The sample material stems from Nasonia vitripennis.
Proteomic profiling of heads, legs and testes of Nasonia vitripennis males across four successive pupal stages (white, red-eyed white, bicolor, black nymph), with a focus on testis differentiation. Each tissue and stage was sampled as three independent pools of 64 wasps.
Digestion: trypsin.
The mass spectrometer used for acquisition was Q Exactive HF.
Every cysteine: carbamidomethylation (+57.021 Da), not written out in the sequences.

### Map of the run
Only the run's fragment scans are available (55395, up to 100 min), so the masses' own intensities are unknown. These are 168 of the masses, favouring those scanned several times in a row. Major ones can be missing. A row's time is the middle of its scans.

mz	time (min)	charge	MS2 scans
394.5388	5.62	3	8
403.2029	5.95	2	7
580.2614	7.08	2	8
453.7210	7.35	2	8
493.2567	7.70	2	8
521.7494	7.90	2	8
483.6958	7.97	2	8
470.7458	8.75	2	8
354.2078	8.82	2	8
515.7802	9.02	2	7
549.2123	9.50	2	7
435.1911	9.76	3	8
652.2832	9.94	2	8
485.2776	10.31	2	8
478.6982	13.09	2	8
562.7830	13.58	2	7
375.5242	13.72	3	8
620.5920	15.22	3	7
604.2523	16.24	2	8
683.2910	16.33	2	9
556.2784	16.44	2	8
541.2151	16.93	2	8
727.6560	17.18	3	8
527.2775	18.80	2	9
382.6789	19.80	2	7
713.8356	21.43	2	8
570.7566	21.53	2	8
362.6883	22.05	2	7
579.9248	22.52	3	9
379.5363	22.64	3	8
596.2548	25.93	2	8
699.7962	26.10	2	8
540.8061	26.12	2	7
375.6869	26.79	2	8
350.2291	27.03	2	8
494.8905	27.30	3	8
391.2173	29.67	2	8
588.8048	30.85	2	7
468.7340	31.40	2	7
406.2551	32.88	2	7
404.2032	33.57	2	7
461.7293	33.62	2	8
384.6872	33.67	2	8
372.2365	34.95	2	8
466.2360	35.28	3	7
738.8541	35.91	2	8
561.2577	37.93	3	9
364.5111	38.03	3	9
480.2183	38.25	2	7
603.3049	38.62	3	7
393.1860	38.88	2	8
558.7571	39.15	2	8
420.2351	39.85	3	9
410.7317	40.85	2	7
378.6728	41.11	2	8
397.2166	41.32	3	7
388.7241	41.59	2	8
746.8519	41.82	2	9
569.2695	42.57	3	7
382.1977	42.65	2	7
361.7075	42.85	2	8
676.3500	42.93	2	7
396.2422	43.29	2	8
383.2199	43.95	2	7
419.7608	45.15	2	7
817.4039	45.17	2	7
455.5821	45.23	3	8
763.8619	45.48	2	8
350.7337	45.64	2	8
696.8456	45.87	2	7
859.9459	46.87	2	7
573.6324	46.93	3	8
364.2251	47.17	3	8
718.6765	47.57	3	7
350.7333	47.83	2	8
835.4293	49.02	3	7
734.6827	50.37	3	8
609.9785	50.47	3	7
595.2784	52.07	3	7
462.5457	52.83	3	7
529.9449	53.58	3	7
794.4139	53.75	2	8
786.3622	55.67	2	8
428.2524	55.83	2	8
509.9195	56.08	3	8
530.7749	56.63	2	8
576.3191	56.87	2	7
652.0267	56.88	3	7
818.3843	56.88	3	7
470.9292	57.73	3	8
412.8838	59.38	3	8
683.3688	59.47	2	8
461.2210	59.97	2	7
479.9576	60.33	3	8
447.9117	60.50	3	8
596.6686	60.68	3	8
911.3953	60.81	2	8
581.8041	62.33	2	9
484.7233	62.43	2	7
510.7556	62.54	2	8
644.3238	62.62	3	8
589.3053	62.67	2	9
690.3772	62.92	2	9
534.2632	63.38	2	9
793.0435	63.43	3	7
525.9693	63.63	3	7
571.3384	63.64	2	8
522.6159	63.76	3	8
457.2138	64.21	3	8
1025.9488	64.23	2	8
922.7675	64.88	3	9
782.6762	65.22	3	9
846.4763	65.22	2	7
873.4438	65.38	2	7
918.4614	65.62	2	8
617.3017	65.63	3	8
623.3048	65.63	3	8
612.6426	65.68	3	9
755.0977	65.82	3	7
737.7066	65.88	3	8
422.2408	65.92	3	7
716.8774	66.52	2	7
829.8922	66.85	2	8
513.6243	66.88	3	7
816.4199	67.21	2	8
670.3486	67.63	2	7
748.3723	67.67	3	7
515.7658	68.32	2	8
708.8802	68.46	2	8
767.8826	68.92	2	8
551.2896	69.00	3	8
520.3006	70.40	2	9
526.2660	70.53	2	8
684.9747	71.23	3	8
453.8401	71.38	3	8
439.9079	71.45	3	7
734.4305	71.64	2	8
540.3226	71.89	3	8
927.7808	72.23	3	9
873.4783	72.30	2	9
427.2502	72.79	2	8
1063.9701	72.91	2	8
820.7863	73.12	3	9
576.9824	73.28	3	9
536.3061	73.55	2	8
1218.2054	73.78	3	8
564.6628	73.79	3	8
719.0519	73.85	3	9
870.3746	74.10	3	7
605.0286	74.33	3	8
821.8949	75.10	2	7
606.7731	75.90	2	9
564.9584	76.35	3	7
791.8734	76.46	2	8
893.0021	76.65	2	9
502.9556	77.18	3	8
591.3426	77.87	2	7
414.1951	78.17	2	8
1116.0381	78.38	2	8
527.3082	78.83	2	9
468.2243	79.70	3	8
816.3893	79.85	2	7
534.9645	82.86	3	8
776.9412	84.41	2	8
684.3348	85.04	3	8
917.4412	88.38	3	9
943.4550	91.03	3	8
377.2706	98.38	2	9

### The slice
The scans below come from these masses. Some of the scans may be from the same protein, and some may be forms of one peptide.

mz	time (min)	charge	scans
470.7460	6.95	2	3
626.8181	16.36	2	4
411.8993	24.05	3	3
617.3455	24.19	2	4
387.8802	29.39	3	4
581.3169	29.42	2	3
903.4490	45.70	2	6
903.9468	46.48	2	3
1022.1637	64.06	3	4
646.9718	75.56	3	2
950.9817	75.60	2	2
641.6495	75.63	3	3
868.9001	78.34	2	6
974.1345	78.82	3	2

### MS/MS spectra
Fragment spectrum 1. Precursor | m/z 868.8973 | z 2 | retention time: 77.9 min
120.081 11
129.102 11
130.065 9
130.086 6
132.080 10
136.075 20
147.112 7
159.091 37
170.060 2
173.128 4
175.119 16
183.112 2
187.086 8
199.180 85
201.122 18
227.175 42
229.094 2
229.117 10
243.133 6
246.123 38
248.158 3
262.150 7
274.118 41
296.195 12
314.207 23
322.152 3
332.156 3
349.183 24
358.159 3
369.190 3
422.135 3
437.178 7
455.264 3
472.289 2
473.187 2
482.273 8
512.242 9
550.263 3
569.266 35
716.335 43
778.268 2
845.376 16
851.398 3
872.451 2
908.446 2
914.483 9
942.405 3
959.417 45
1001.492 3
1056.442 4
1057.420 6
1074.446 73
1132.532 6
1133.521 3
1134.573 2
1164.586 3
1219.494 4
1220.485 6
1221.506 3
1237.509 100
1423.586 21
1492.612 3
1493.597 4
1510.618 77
Sequence: LISWYDNEFGYSSR (99%)
Source protein: Glyceraldehyde-3-phosphate dehydrogenase (100118170, A0A7M7QU19)
Identified fragments: 120.08 [imm. F] | 136.08 [imm. Y] | 159.09 [imm. W] | 173.13 [int IS-CO] | 175.12 [y1+] | 183.11 [int IS-H2O] | 199.18 [a2+] | 201.12 [int IS] | 227.18 [b2+] | 246.12 [int SW-CO] | 262.15 [y2+] | 274.12 [int SW] | 296.20 [b3-H2O+] | 314.21 [b3+] | 332.16 [y3-NH3+] | 349.18 [y3+] | 437.18 [int SWY] | 482.27 [b4-H2O+] | 512.24 [y4+] | 550.26 [int ISWY] | 569.27 [y5+] | 716.34 [y6+] | 845.38 [y7+] | 959.42 [y8+] | 1056.44 [y9-H2O+] | 1057.42 [y9-NH3+] | 1074.45 [y9+] | 1219.49 [y10-H2O+] | 1220.49 [y10-NH3+] | 1237.51 [y10+] | 1423.59 [y11+] | 1492.61 [y12-H2O+] | 1493.60 [y12-NH3+] | 1510.62 [y12+]

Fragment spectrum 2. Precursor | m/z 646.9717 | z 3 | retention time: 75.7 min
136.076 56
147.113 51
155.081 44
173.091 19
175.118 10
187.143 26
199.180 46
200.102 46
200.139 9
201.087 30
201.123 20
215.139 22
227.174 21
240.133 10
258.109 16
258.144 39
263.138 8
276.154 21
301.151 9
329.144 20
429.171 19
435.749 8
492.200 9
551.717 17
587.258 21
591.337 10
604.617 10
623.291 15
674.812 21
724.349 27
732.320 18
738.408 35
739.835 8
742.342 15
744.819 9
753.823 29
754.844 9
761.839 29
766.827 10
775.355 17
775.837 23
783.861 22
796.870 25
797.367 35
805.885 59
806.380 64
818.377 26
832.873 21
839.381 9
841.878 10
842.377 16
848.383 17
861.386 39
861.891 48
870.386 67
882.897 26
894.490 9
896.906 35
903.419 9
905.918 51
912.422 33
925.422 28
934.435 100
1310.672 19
Sequence: AGAEYVVESTGVFTTIEK with a calcium ion in place of two protons (+37.947 Da); the site is not settled (90%)
Source protein: Glyceraldehyde-3-phosphate dehydrogenase (100118170, A0A7M7QU19)
Identified fragments: 136.08 [imm. Y] | 147.11 [y1+] | 173.09 [int AE-CO] | 187.14 [int TI-CO] | 200.10 [b3+] | 201.09 [int AE] | 215.14 [int TI] | 258.11 [int GAE] | 258.14 [y2-H2O+] | 263.14 [int YV] | 276.15 [y2+] | 301.15 [a4+] | 329.14 [b4+] | 492.20 [b5+] | 591.34 [y5+] | 623.29 [y17+++] | 674.81 [y12++] | 724.35 [y13++] | 738.41 [y6+] | 796.87 [y14-H2O++] | 797.37 [y14-NH3++] | 805.89 [y14++] | 806.38 [y14++ 13C] | 861.39 [y15-H2O++] | 861.89 [y15-NH3++] | 894.49 [y8+] | 896.91 [y16-H2O++] | 905.92 [y16++] | 925.42 [y17-H2O++] | 934.44 [y17++]

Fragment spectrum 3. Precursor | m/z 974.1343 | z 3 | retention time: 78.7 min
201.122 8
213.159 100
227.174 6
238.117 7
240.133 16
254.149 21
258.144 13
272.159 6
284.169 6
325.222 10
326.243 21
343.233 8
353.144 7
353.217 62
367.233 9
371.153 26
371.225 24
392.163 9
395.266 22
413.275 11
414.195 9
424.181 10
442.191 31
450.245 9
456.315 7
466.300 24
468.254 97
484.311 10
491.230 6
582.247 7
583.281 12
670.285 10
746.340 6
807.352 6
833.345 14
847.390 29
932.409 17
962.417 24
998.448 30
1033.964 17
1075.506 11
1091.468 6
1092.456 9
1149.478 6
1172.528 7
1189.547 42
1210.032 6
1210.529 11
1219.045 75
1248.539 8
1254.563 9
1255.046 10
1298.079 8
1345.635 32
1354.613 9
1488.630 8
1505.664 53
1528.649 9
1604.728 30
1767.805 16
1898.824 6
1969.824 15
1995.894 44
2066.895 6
Sequence: VIISAPSADAPMYVCGVNLDTYDPSHK (99%)
Source protein: Glyceraldehyde-3-phosphate dehydrogenase (100118170, A0A7M7QU19)
Identified fragments: 201.12 [int IS] | 213.16 [b2+] | 227.17 [int II] | 254.15 [int ISA-H2O] | 272.16 [int ISA] | 284.17 [y2+] | 326.24 [b3+] | 371.15 [int PSAD] | 392.16 [int PMY] | 395.27 [b4-H2O+] | 413.28 [b4+] | 442.19 [int PSADA] | 450.25 [y4-H2O+] | 456.32 [a5+] | 466.30 [b5-H2O+] | 468.25 [y4+] | 484.31 [b5+] | 491.23 [int PMYV] | 583.28 [y5+] | 746.34 [y6+] | 847.39 [y7+] | 962.42 [y8+] | 998.45 [y17++] | 1033.96 [y18++] | 1075.51 [y9+] | 1091.47 [y19++] | 1172.53 [y10-NH3+] | 1189.55 [y10+] | 1210.03 [y22-H2O++] | 1210.53 [y22-NH3++] | 1219.05 [y22++] | 1254.56 [y23++] | 1298.08 [y24++] | 1345.64 [y12+] | 1354.61 [y25++] | 1488.63 [y13-NH3+] | 1505.66 [y13+] | 1604.73 [y14+] | 1767.81 [y15+] | 1898.82 [y16+] | 1995.89 [y17+]

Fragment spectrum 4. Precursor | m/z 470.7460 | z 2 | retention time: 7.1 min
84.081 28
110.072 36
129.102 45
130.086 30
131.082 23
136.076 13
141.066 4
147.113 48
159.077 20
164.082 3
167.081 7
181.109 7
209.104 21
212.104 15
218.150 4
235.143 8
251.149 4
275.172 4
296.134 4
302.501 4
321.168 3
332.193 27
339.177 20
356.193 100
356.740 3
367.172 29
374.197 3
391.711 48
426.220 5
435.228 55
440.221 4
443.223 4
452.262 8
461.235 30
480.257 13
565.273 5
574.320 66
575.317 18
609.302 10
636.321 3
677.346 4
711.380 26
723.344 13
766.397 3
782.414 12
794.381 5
Sequence: ASAHLEGGAK (99%)
Source protein: Glyceraldehyde-3-phosphate dehydrogenase (100118170, A0A7M7QU19)
Identified fragments: 84.08 [imm. K-NH3] | 110.07 [imm. H] | 129.10 [y1-H2O+] | 130.09 [y1-NH3+] | 131.08 [a2+] | 141.07 [b2-H2O+] | 147.11 [y1+] | 159.08 [b2+] | 181.11 [int AH-CO] | 209.10 [int AH] | 212.10 [b3-H2O+] | 218.15 [y2+] | 251.15 [int HL] | 275.17 [y3+] | 296.13 [int SAH] | 332.19 [y4+] | 339.18 [a4+] | 356.19 [y7++] | 367.17 [b4+] | 391.71 [y8++] | 426.22 [y9-H2O++] | 435.23 [y9++] | 443.22 [y5-H2O+] | 452.26 [a5+] | 461.24 [y5+] | 480.26 [b5+] | 574.32 [y6+] | 609.30 [b6+] | 711.38 [y7+] | 723.34 [b8+] | 782.41 [y8+] | 794.38 [b9+]

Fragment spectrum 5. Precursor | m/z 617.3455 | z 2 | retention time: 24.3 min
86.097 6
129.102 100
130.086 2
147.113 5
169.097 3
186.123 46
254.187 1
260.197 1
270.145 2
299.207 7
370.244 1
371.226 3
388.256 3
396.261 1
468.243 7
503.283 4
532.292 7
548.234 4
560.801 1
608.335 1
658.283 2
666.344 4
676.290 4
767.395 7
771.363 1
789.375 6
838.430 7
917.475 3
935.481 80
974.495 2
Sequence: LGKPATYDQIK (99%)
Source protein: Glyceraldehyde-3-phosphate dehydrogenase (100118170, A0A7M7QU19)
Identified fragments: 86.10 [imm. L/I] | 129.10 [y1-H2O+] | 130.09 [y1-NH3+] | 147.11 [y1+] | 169.10 [int PA] | 186.12 [int GK] | 260.20 [y2+] | 270.15 [int PAT] | 299.21 [b3+] | 370.24 [y3-H2O+] | 371.23 [y3-NH3+] | 388.26 [y3+] | 396.26 [b4+] | 468.24 [y8++] | 503.28 [y4+] | 532.29 [y9++] | 548.23 [int PATYD] | 560.80 [y10++] | 608.34 [prec-H2O++] | 666.34 [y5+] | 676.29 [int PATYDQ] | 767.40 [y6+] | 838.43 [y7+] | 917.48 [y8-H2O+] | 935.48 [y8+] | 974.50 [b9+]

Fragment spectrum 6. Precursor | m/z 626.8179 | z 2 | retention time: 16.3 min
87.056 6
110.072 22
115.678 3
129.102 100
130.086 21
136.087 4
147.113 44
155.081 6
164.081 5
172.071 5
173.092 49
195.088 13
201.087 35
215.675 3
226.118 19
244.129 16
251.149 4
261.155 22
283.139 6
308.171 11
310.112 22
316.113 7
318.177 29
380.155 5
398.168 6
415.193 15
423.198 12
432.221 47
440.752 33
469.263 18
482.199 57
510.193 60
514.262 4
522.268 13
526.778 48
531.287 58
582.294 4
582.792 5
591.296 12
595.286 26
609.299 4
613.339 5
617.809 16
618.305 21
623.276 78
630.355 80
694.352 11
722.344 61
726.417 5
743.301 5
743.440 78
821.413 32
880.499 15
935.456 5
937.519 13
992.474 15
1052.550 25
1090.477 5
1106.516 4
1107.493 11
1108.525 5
Sequence: AEDGHLVVNGNK (99%)
Source protein: Glyceraldehyde-3-phosphate dehydrogenase (100118170, A0A7M7QU19)
Identified fragments: 87.06 [imm. N] | 110.07 [imm. H] | 129.10 [y1-H2O+] | 130.09 [y1-NH3+] | 147.11 [y1+] | 172.07 [int NG] | 173.09 [a2+] | 195.09 [int GH] | 201.09 [b2+] | 244.13 [y2-NH3+] | 251.15 [int HL] | 261.16 [y2+] | 308.17 [int GHL] | 310.11 [int DGH] | 316.11 [b3+] | 318.18 [y3+] | 415.19 [y4-NH3+] | 423.20 [int DGHL] | 432.22 [y4+] | 440.75 [y8++] | 469.26 [y9++] | 482.20 [a5+] | 510.19 [b5+] | 514.26 [y5-NH3+] | 526.78 [y10++] | 531.29 [y5+] | 582.29 [y11-H2O++] | 582.79 [y11-H2O++ 13C] | 591.30 [y11++] | 595.29 [a6+] | 617.81 [prec-H2O++] | 618.31 [prec-NH3++] | 623.28 [b6+] | 630.36 [y6+] | 694.35 [a7+] | 722.34 [b7+] | 726.42 [y7-NH3+] | 743.44 [y7+] | 821.41 [b8+] | 880.50 [y8+] | 935.46 [b9+] | 937.52 [y9+] | 992.47 [b10+] | 1052.55 [y10+] | 1106.52 [b11+]

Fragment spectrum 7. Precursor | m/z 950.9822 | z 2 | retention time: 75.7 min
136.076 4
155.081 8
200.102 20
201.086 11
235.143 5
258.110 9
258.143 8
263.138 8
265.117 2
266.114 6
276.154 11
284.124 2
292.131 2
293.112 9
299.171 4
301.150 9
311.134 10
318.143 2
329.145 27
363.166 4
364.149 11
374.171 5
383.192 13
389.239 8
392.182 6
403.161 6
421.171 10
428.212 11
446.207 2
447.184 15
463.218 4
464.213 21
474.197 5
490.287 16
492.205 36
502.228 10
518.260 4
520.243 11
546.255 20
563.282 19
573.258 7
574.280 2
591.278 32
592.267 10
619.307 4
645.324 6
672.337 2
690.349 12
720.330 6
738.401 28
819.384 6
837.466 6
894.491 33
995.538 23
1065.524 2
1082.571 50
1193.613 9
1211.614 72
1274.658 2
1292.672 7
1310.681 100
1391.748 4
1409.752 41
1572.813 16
Against scan 2, the neutral mass is about 37.94 Da lighter. The peaks in common include that scan's b3+, b4+, b5+, y2+, y6+ and y8+.
Sequence: AGAEYVVESTGVFTTIEK (99%)
Source protein: Glyceraldehyde-3-phosphate dehydrogenase (100118170, A0A7M7QU19)
Identified fragments: 136.08 [imm. Y] | 200.10 [b3+] | 201.09 [int AE] | 235.14 [int YV-CO] | 258.11 [int GAE] | 258.14 [y2-H2O+] | 263.14 [int YV] | 265.12 [int EY-CO] | 276.15 [y2+] | 293.11 [int EY] | 301.15 [a4+] | 311.13 [b4-H2O+] | 329.15 [b4+] | 364.15 [int AEY] | 374.17 [int EYV-H2O] | 389.24 [y3+] | 392.18 [int EYV] | 421.17 [int GAEY] | 463.22 [int AEYV] | 464.21 [a5+] | 474.20 [b5-H2O+] | 490.29 [y4+] | 492.21 [b5+] | 563.28 [a6+] | 591.28 [b6+] | 672.34 [b7-H2O+] | 690.35 [b7+] | 738.40 [y6+] | 819.38 [b8+] | 837.47 [y7+] | 894.49 [y8+] | 995.54 [y9+] | 1082.57 [y10+] | 1193.61 [y11-H2O+] | 1211.61 [y11+] | 1292.67 [y12-H2O+] | 1310.68 [y12+] | 1391.75 [y13-H2O+] | 1409.75 [y13+] | 1572.81 [y14+]

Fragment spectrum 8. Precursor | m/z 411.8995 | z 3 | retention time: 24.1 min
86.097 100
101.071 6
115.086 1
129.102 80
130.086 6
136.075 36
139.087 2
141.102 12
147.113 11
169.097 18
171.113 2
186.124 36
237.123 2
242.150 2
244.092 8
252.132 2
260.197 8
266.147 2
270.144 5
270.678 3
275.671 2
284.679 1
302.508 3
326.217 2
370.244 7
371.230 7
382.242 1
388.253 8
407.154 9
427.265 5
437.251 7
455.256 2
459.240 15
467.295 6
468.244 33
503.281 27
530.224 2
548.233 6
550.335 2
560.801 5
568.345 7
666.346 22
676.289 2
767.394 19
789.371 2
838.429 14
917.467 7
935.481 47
The same neutral mass as scan 5, in a different charge state and at about the same time. Shared peaks include scan 5's y3+, y4+, y5+, y6+, y7+, y8+, y8++ and y10++.
Sequence: LGKPATYDQIK (99%)
Source protein: Glyceraldehyde-3-phosphate dehydrogenase (100118170, A0A7M7QU19)
Identified fragments: 86.10 [imm. L/I] | 101.07 [imm. Q] | 129.10 [y1-H2O+] | 130.09 [y1-NH3+] | 136.08 [imm. Y] | 141.10 [b3-H2O++] | 147.11 [y1+] | 169.10 [int PA] | 171.11 [b2+] | 186.12 [int GK] | 242.15 [int QI] | 244.09 [int DQ] | 252.13 [int PAT-H2O] | 260.20 [y2+] | 270.14 [int PAT] | 275.67 [b6-H2O++] | 284.68 [b6++] | 370.24 [y3-H2O+] | 371.23 [y3-NH3+] | 388.25 [y3+] | 407.15 [int YDQ] | 459.24 [y8-H2O++] | 467.30 [b5+] | 468.24 [y8++] | 503.28 [y4+] | 548.23 [int PATYD] | 550.34 [b6-H2O+] | 560.80 [y10++] | 568.35 [b6+] | 666.35 [y5+] | 676.29 [int PATYDQ] | 767.39 [y6+] | 838.43 [y7+] | 917.47 [y8-H2O+] | 935.48 [y8+]

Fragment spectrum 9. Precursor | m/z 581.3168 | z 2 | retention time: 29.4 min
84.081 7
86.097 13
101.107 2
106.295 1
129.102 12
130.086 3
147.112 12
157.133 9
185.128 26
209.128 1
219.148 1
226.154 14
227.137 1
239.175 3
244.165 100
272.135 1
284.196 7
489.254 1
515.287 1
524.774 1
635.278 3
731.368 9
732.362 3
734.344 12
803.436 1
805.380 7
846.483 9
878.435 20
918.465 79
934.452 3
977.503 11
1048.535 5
Sequence: IAVFSERDPK (99%)
Source protein: Glyceraldehyde-3-phosphate dehydrogenase (100118170, A0A7M7QU19)
Identified fragments: 84.08 [imm. K-NH3] | 86.10 [imm. L/I] | 101.11 [imm. K] | 129.10 [y1-H2O+] | 130.09 [y1-NH3+] | 147.11 [y1+] | 157.13 [a2+] | 185.13 [b2+] | 226.15 [y2-H2O+] | 227.14 [y2-NH3+] | 244.17 [y2+] | 272.14 [int RD] | 284.20 [b3+] | 489.25 [y8++] | 515.29 [y4+] | 524.77 [y9++] | 731.37 [y6+] | 803.44 [b7+] | 878.44 [y7+] | 918.47 [b8+] | 977.50 [y8+] | 1048.54 [y9+]

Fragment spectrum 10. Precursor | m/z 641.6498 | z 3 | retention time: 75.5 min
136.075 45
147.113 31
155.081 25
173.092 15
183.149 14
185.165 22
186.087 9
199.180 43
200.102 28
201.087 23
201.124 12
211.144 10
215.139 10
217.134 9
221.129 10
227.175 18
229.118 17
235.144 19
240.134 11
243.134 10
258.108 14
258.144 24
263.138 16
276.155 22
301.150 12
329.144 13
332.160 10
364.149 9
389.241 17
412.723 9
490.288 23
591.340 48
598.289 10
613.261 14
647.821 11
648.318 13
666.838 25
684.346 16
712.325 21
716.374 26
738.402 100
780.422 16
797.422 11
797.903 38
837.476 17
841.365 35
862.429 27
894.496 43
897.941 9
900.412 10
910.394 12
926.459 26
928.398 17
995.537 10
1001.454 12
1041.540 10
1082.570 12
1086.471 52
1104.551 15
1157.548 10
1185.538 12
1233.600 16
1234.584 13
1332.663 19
Relative to scan 7, this peptide measures about 21.98 Da heavier. The peaks in common include scan 7's y2+, y3+, y4+, y6+, y7+, y8+, y9+ and y10+. Shifted by that mass: scan 7's b8+ to 841.37, y11+ to 1233.60, y12+ to 1332.66.
Sequence: AGAEYVVESTGVFTTIEK + a sodium ion in place of a proton (+21.982 Da) (site open) (90%)
Source protein: Glyceraldehyde-3-phosphate dehydrogenase (100118170, A0A7M7QU19)
Identified fragments: 136.08 [imm. Y] | 147.11 [y1+] | 173.09 [int AE-CO] | 200.10 [b3+] | 201.09 [int AE] | 215.14 [int TI] | 235.14 [int YV-CO] | 243.13 [int IE] | 258.11 [int GAE] | 258.14 [y2-H2O+] | 263.14 [int YV] | 276.16 [y2+] | 301.15 [a4+] | 329.14 [b4+] | 364.15 [int AEY] | 389.24 [y3+] | 490.29 [y4+] | 591.34 [y5+] | 666.84 [y12++] | 716.37 [y13++] | 738.40 [y6+] | 797.90 [y14++] | 837.48 [y7+] | 841.37 [b8+] | 862.43 [y15++] | 894.50 [y8+] | 897.94 [y16++] | 900.41 [a9+] | 910.39 [b9-H2O+] | 926.46 [y17++] | 928.40 [b9+] | 995.54 [y9+] | 1082.57 [y10+] | 1086.47 [b11+] | 1157.55 [a12+] | 1185.54 [b12+] | 1233.60 [y11+] | 1332.66 [y12+]

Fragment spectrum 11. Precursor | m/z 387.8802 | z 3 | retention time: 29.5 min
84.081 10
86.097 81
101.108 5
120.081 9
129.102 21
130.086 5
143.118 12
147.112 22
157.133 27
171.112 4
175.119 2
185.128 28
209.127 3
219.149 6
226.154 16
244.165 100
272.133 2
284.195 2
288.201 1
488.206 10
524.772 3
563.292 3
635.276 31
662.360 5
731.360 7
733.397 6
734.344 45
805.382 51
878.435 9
The same neutral mass as scan 9, at another charge and at about the same time. Recurring here: that scan's b2+, b3+, y1+, y2+, y6+, y7+ and y9++.
Sequence: IAVFSERDPK (99%)
Source protein: Glyceraldehyde-3-phosphate dehydrogenase (100118170, A0A7M7QU19)
Identified fragments: 84.08 [imm. K-NH3] | 86.10 [imm. L/I] | 101.11 [imm. K] | 120.08 [imm. F] | 129.10 [y1-H2O+] | 130.09 [y1-NH3+] | 143.12 [int AV-CO] | 147.11 [y1+] | 157.13 [a2+] | 171.11 [int AV] | 185.13 [b2+] | 226.15 [y2-H2O+] | 244.17 [y2+] | 272.13 [int RD] | 284.20 [b3+] | 488.21 [int SERD] | 524.77 [y9++] | 731.36 [y6+] | 878.44 [y7+]

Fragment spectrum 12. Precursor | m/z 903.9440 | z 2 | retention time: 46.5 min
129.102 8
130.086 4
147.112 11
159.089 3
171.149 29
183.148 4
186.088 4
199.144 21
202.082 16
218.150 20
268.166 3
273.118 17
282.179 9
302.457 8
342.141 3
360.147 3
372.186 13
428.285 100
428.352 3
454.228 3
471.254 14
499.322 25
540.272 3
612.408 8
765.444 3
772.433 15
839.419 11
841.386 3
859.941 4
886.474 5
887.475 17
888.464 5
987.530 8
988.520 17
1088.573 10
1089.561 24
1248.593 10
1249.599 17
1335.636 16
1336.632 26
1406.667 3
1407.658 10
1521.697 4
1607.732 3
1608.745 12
Sequence: VVSNASCTTN(+0.98)CLAPLAK (45%); alternatively VVSNASCTTNCLAPLAK isolated at M+1 (25%); alternatively VVSN(+0.98)ASCTTNCLAPLAK (10%); alternatively another sequence or form (20%)
Source protein: Glyceraldehyde-3-phosphate dehydrogenase (100118170, A0A7M7QU19)
Identified fragments, assuming the first: 129.10 [y1-H2O+] | 130.09 [y1-NH3+] | 147.11 [y1+] | 171.15 [a2+] | 186.09 [int NA] | 199.14 [b2+] | 202.08 [int SN] | 218.15 [y2+] | 268.17 [b3-H2O+] | 273.12 [int SNA] | 282.18 [int LAP] | 372.19 [int VSNA] | 428.29 [y4+] | 454.23 [b5-NH3+] | 471.25 [b5+] | 499.32 [y5+] | 540.27 [b6-H2O+] | 612.41 [y6+] | 772.43 [y7+] | 887.48 [y8+] | 988.52 [y9+] | 1089.56 [y10+] | 1249.60 [y11+] | 1336.63 [y12+] | 1407.66 [y13+] | 1521.70 [y14+] | 1608.75 [y15+]

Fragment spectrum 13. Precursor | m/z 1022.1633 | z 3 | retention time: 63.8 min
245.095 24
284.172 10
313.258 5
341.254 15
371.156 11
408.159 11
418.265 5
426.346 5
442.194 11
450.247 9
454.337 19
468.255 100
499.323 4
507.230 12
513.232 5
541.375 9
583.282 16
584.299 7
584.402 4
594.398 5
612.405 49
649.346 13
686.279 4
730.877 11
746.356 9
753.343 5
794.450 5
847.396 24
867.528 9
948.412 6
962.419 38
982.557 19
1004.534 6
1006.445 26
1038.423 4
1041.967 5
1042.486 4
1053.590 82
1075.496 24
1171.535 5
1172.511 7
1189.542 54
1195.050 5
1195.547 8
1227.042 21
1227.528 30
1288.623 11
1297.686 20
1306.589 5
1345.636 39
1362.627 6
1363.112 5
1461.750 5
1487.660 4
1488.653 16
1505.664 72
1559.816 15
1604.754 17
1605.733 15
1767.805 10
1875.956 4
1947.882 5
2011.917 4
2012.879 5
Against scan 3, the neutral mass is about 144.09 Da heavier. The peaks in common include scan 3's y7+, y8+, y9+, y10+, y12+, y13+, y14+ and y15+.
Sequence: KVIISAPSADAPM(+15.99)YVCGVNLDTYDPSHK (99%)
Source protein: Glyceraldehyde-3-phosphate dehydrogenase (100118170, A0A7M7QU19)
Identified fragments: 245.10 [int PM(+15.99)] | 284.17 [y2+] | 313.26 [a3+] | 341.25 [b3+] | 371.16 [int PSAD] | 408.16 [int PM(+15.99)Y] | 426.35 [a4+] | 442.19 [int PSADA] | 450.25 [y4-H2O+] | 454.34 [b4+] | 468.26 [y4+] | 507.23 [int PM(+15.99)YV] | 541.38 [b5+] | 583.28 [y5+] | 594.40 [b6-H2O+] | 612.41 [b6+] | 649.35 [b13++] | 730.88 [b14++] | 746.36 [y6+] | 753.34 [y13++] | 847.40 [y7+] | 867.53 [b9+] | 962.42 [y8+] | 982.56 [b10+] | 1006.45 [y17++] | 1041.97 [y18++] | 1053.59 [b11+] | 1075.50 [y9+] | 1171.54 [y10-H2O+] | 1172.51 [y10-NH3+] | 1189.54 [y10+] | 1195.05 [y22-CH4SO++] | 1195.55 [y22-CH4SO++ 13C] | 1227.04 [y22++] | 1288.62 [y11+] | 1297.69 [b13+] | 1345.64 [y12+] | 1362.63 [y25++] | 1487.66 [y13-H2O+] | 1488.65 [y13-NH3+] | 1505.66 [y13+] | 1559.82 [b15+] | 1604.75 [y14+] | 1767.81 [y15+] | 1875.96 [b18+] | 1947.88 [y17-CH4SO+] | 2011.92 [y17+]

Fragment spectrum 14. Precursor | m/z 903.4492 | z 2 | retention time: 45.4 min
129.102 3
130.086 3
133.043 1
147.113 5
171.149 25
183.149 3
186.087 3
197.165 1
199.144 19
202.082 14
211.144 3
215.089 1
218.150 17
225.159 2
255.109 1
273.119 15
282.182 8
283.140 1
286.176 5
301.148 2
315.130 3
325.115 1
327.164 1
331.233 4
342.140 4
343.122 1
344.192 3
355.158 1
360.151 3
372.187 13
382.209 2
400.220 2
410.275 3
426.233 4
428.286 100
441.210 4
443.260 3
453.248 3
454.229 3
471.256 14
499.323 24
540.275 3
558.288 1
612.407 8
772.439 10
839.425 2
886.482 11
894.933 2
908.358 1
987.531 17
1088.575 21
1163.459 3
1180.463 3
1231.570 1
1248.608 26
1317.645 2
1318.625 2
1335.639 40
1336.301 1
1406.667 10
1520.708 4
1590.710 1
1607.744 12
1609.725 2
Sequence: VVSNASCTTNCLAPLAK (99%)
Source protein: Glyceraldehyde-3-phosphate dehydrogenase (100118170, A0A7M7QU19)
Identified fragments: 129.10 [y1-H2O+] | 130.09 [y1-NH3+] | 133.04 [imm. C(cam)] | 147.11 [y1+] | 171.15 [a2+] | 183.15 [int PL-CO] | 186.09 [int NA] | 199.14 [b2+] | 202.08 [int SN] | 211.14 [int PL] | 218.15 [y2+] | 255.11 [int SNA-H2O] | 273.12 [int SNA] | 282.18 [int LAP] | 283.14 [int VSN-H2O] | 286.18 [b3+] | 301.15 [int VSN] | 331.23 [y3+] | 360.15 [int SNAS] | 372.19 [int VSNA] | 382.21 [b4-H2O+] | 400.22 [b4+] | 410.28 [y4-H2O+] | 428.29 [y4+] | 443.26 [a5+] | 453.25 [b5-H2O+] | 454.23 [b5-NH3+] | 471.26 [b5+] | 499.32 [y5+] | 540.28 [b6-H2O+] | 558.29 [b6+] | 612.41 [y6+] | 772.44 [y7+] | 886.48 [y8+] | 894.93 [prec-NH3++] | 987.53 [y9+] | 1088.58 [y10+] | 1231.57 [y11-NH3+] | 1248.61 [y11+] | 1335.64 [y12+] | 1406.67 [y13+] | 1520.71 [y14+] | 1607.74 [y15+]

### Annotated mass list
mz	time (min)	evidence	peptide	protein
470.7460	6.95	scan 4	ASAHLEGGAK	Glyceraldehyde-3-phosphate dehydrogenase (A0A7M7QU19)
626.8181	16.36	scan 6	AEDGHLVVNGNK	Glyceraldehyde-3-phosphate dehydrogenase (A0A7M7QU19)
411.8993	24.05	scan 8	LGKPATYDQIK	Glyceraldehyde-3-phosphate dehydrogenase (A0A7M7QU19)
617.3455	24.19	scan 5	LGKPATYDQIK	Glyceraldehyde-3-phosphate dehydrogenase (A0A7M7QU19)
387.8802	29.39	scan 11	IAVFSERDPK	Glyceraldehyde-3-phosphate dehydrogenase (A0A7M7QU19)
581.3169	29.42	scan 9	IAVFSERDPK	Glyceraldehyde-3-phosphate dehydrogenase (A0A7M7QU19)
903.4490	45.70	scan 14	VVSNASCTTNCLAPLAK	Glyceraldehyde-3-phosphate dehydrogenase (A0A7M7QU19)
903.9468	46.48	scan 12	VVSNASCTTN(+0.98)CLAPLAK (modification uncertain)	Glyceraldehyde-3-phosphate dehydrogenase (A0A7M7QU19)
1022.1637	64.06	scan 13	KVIISAPSADAPM(+15.99)YVCGVNLDTYDPSHK	Glyceraldehyde-3-phosphate dehydrogenase (A0A7M7QU19)
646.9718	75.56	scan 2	AGAEYVVESTGVFTTIEK with a calcium ion in place of two protons (+37.947 Da); the site is not settled	Glyceraldehyde-3-phosphate dehydrogenase (A0A7M7QU19)
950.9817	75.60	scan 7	AGAEYVVESTGVFTTIEK	Glyceraldehyde-3-phosphate dehydrogenase (A0A7M7QU19)
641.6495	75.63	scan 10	AGAEYVVESTGVFTTIEK, carrying a sodium ion in place of a proton (+21.982 Da) at an undetermined site	Glyceraldehyde-3-phosphate dehydrogenase (A0A7M7QU19)
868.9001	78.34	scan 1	LISWYDNEFGYSSR	Glyceraldehyde-3-phosphate dehydrogenase (A0A7M7QU19)
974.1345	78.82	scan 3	VIISAPSADAPMYVCGVNLDTYDPSHK	Glyceraldehyde-3-phosphate dehydrogenase (A0A7M7QU19)

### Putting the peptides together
- Scans 1, 2, 3, 4, 5, 6, 7, 8, 9, 10, 11, 12, 13 and 14: 9 peptides of Glyceraldehyde-3-phosphate dehydrogenase (100118170, A0A7M7QU19). These scans cover residues 59-80, 87-159, 246-256 and 309-322 of its 334 residues.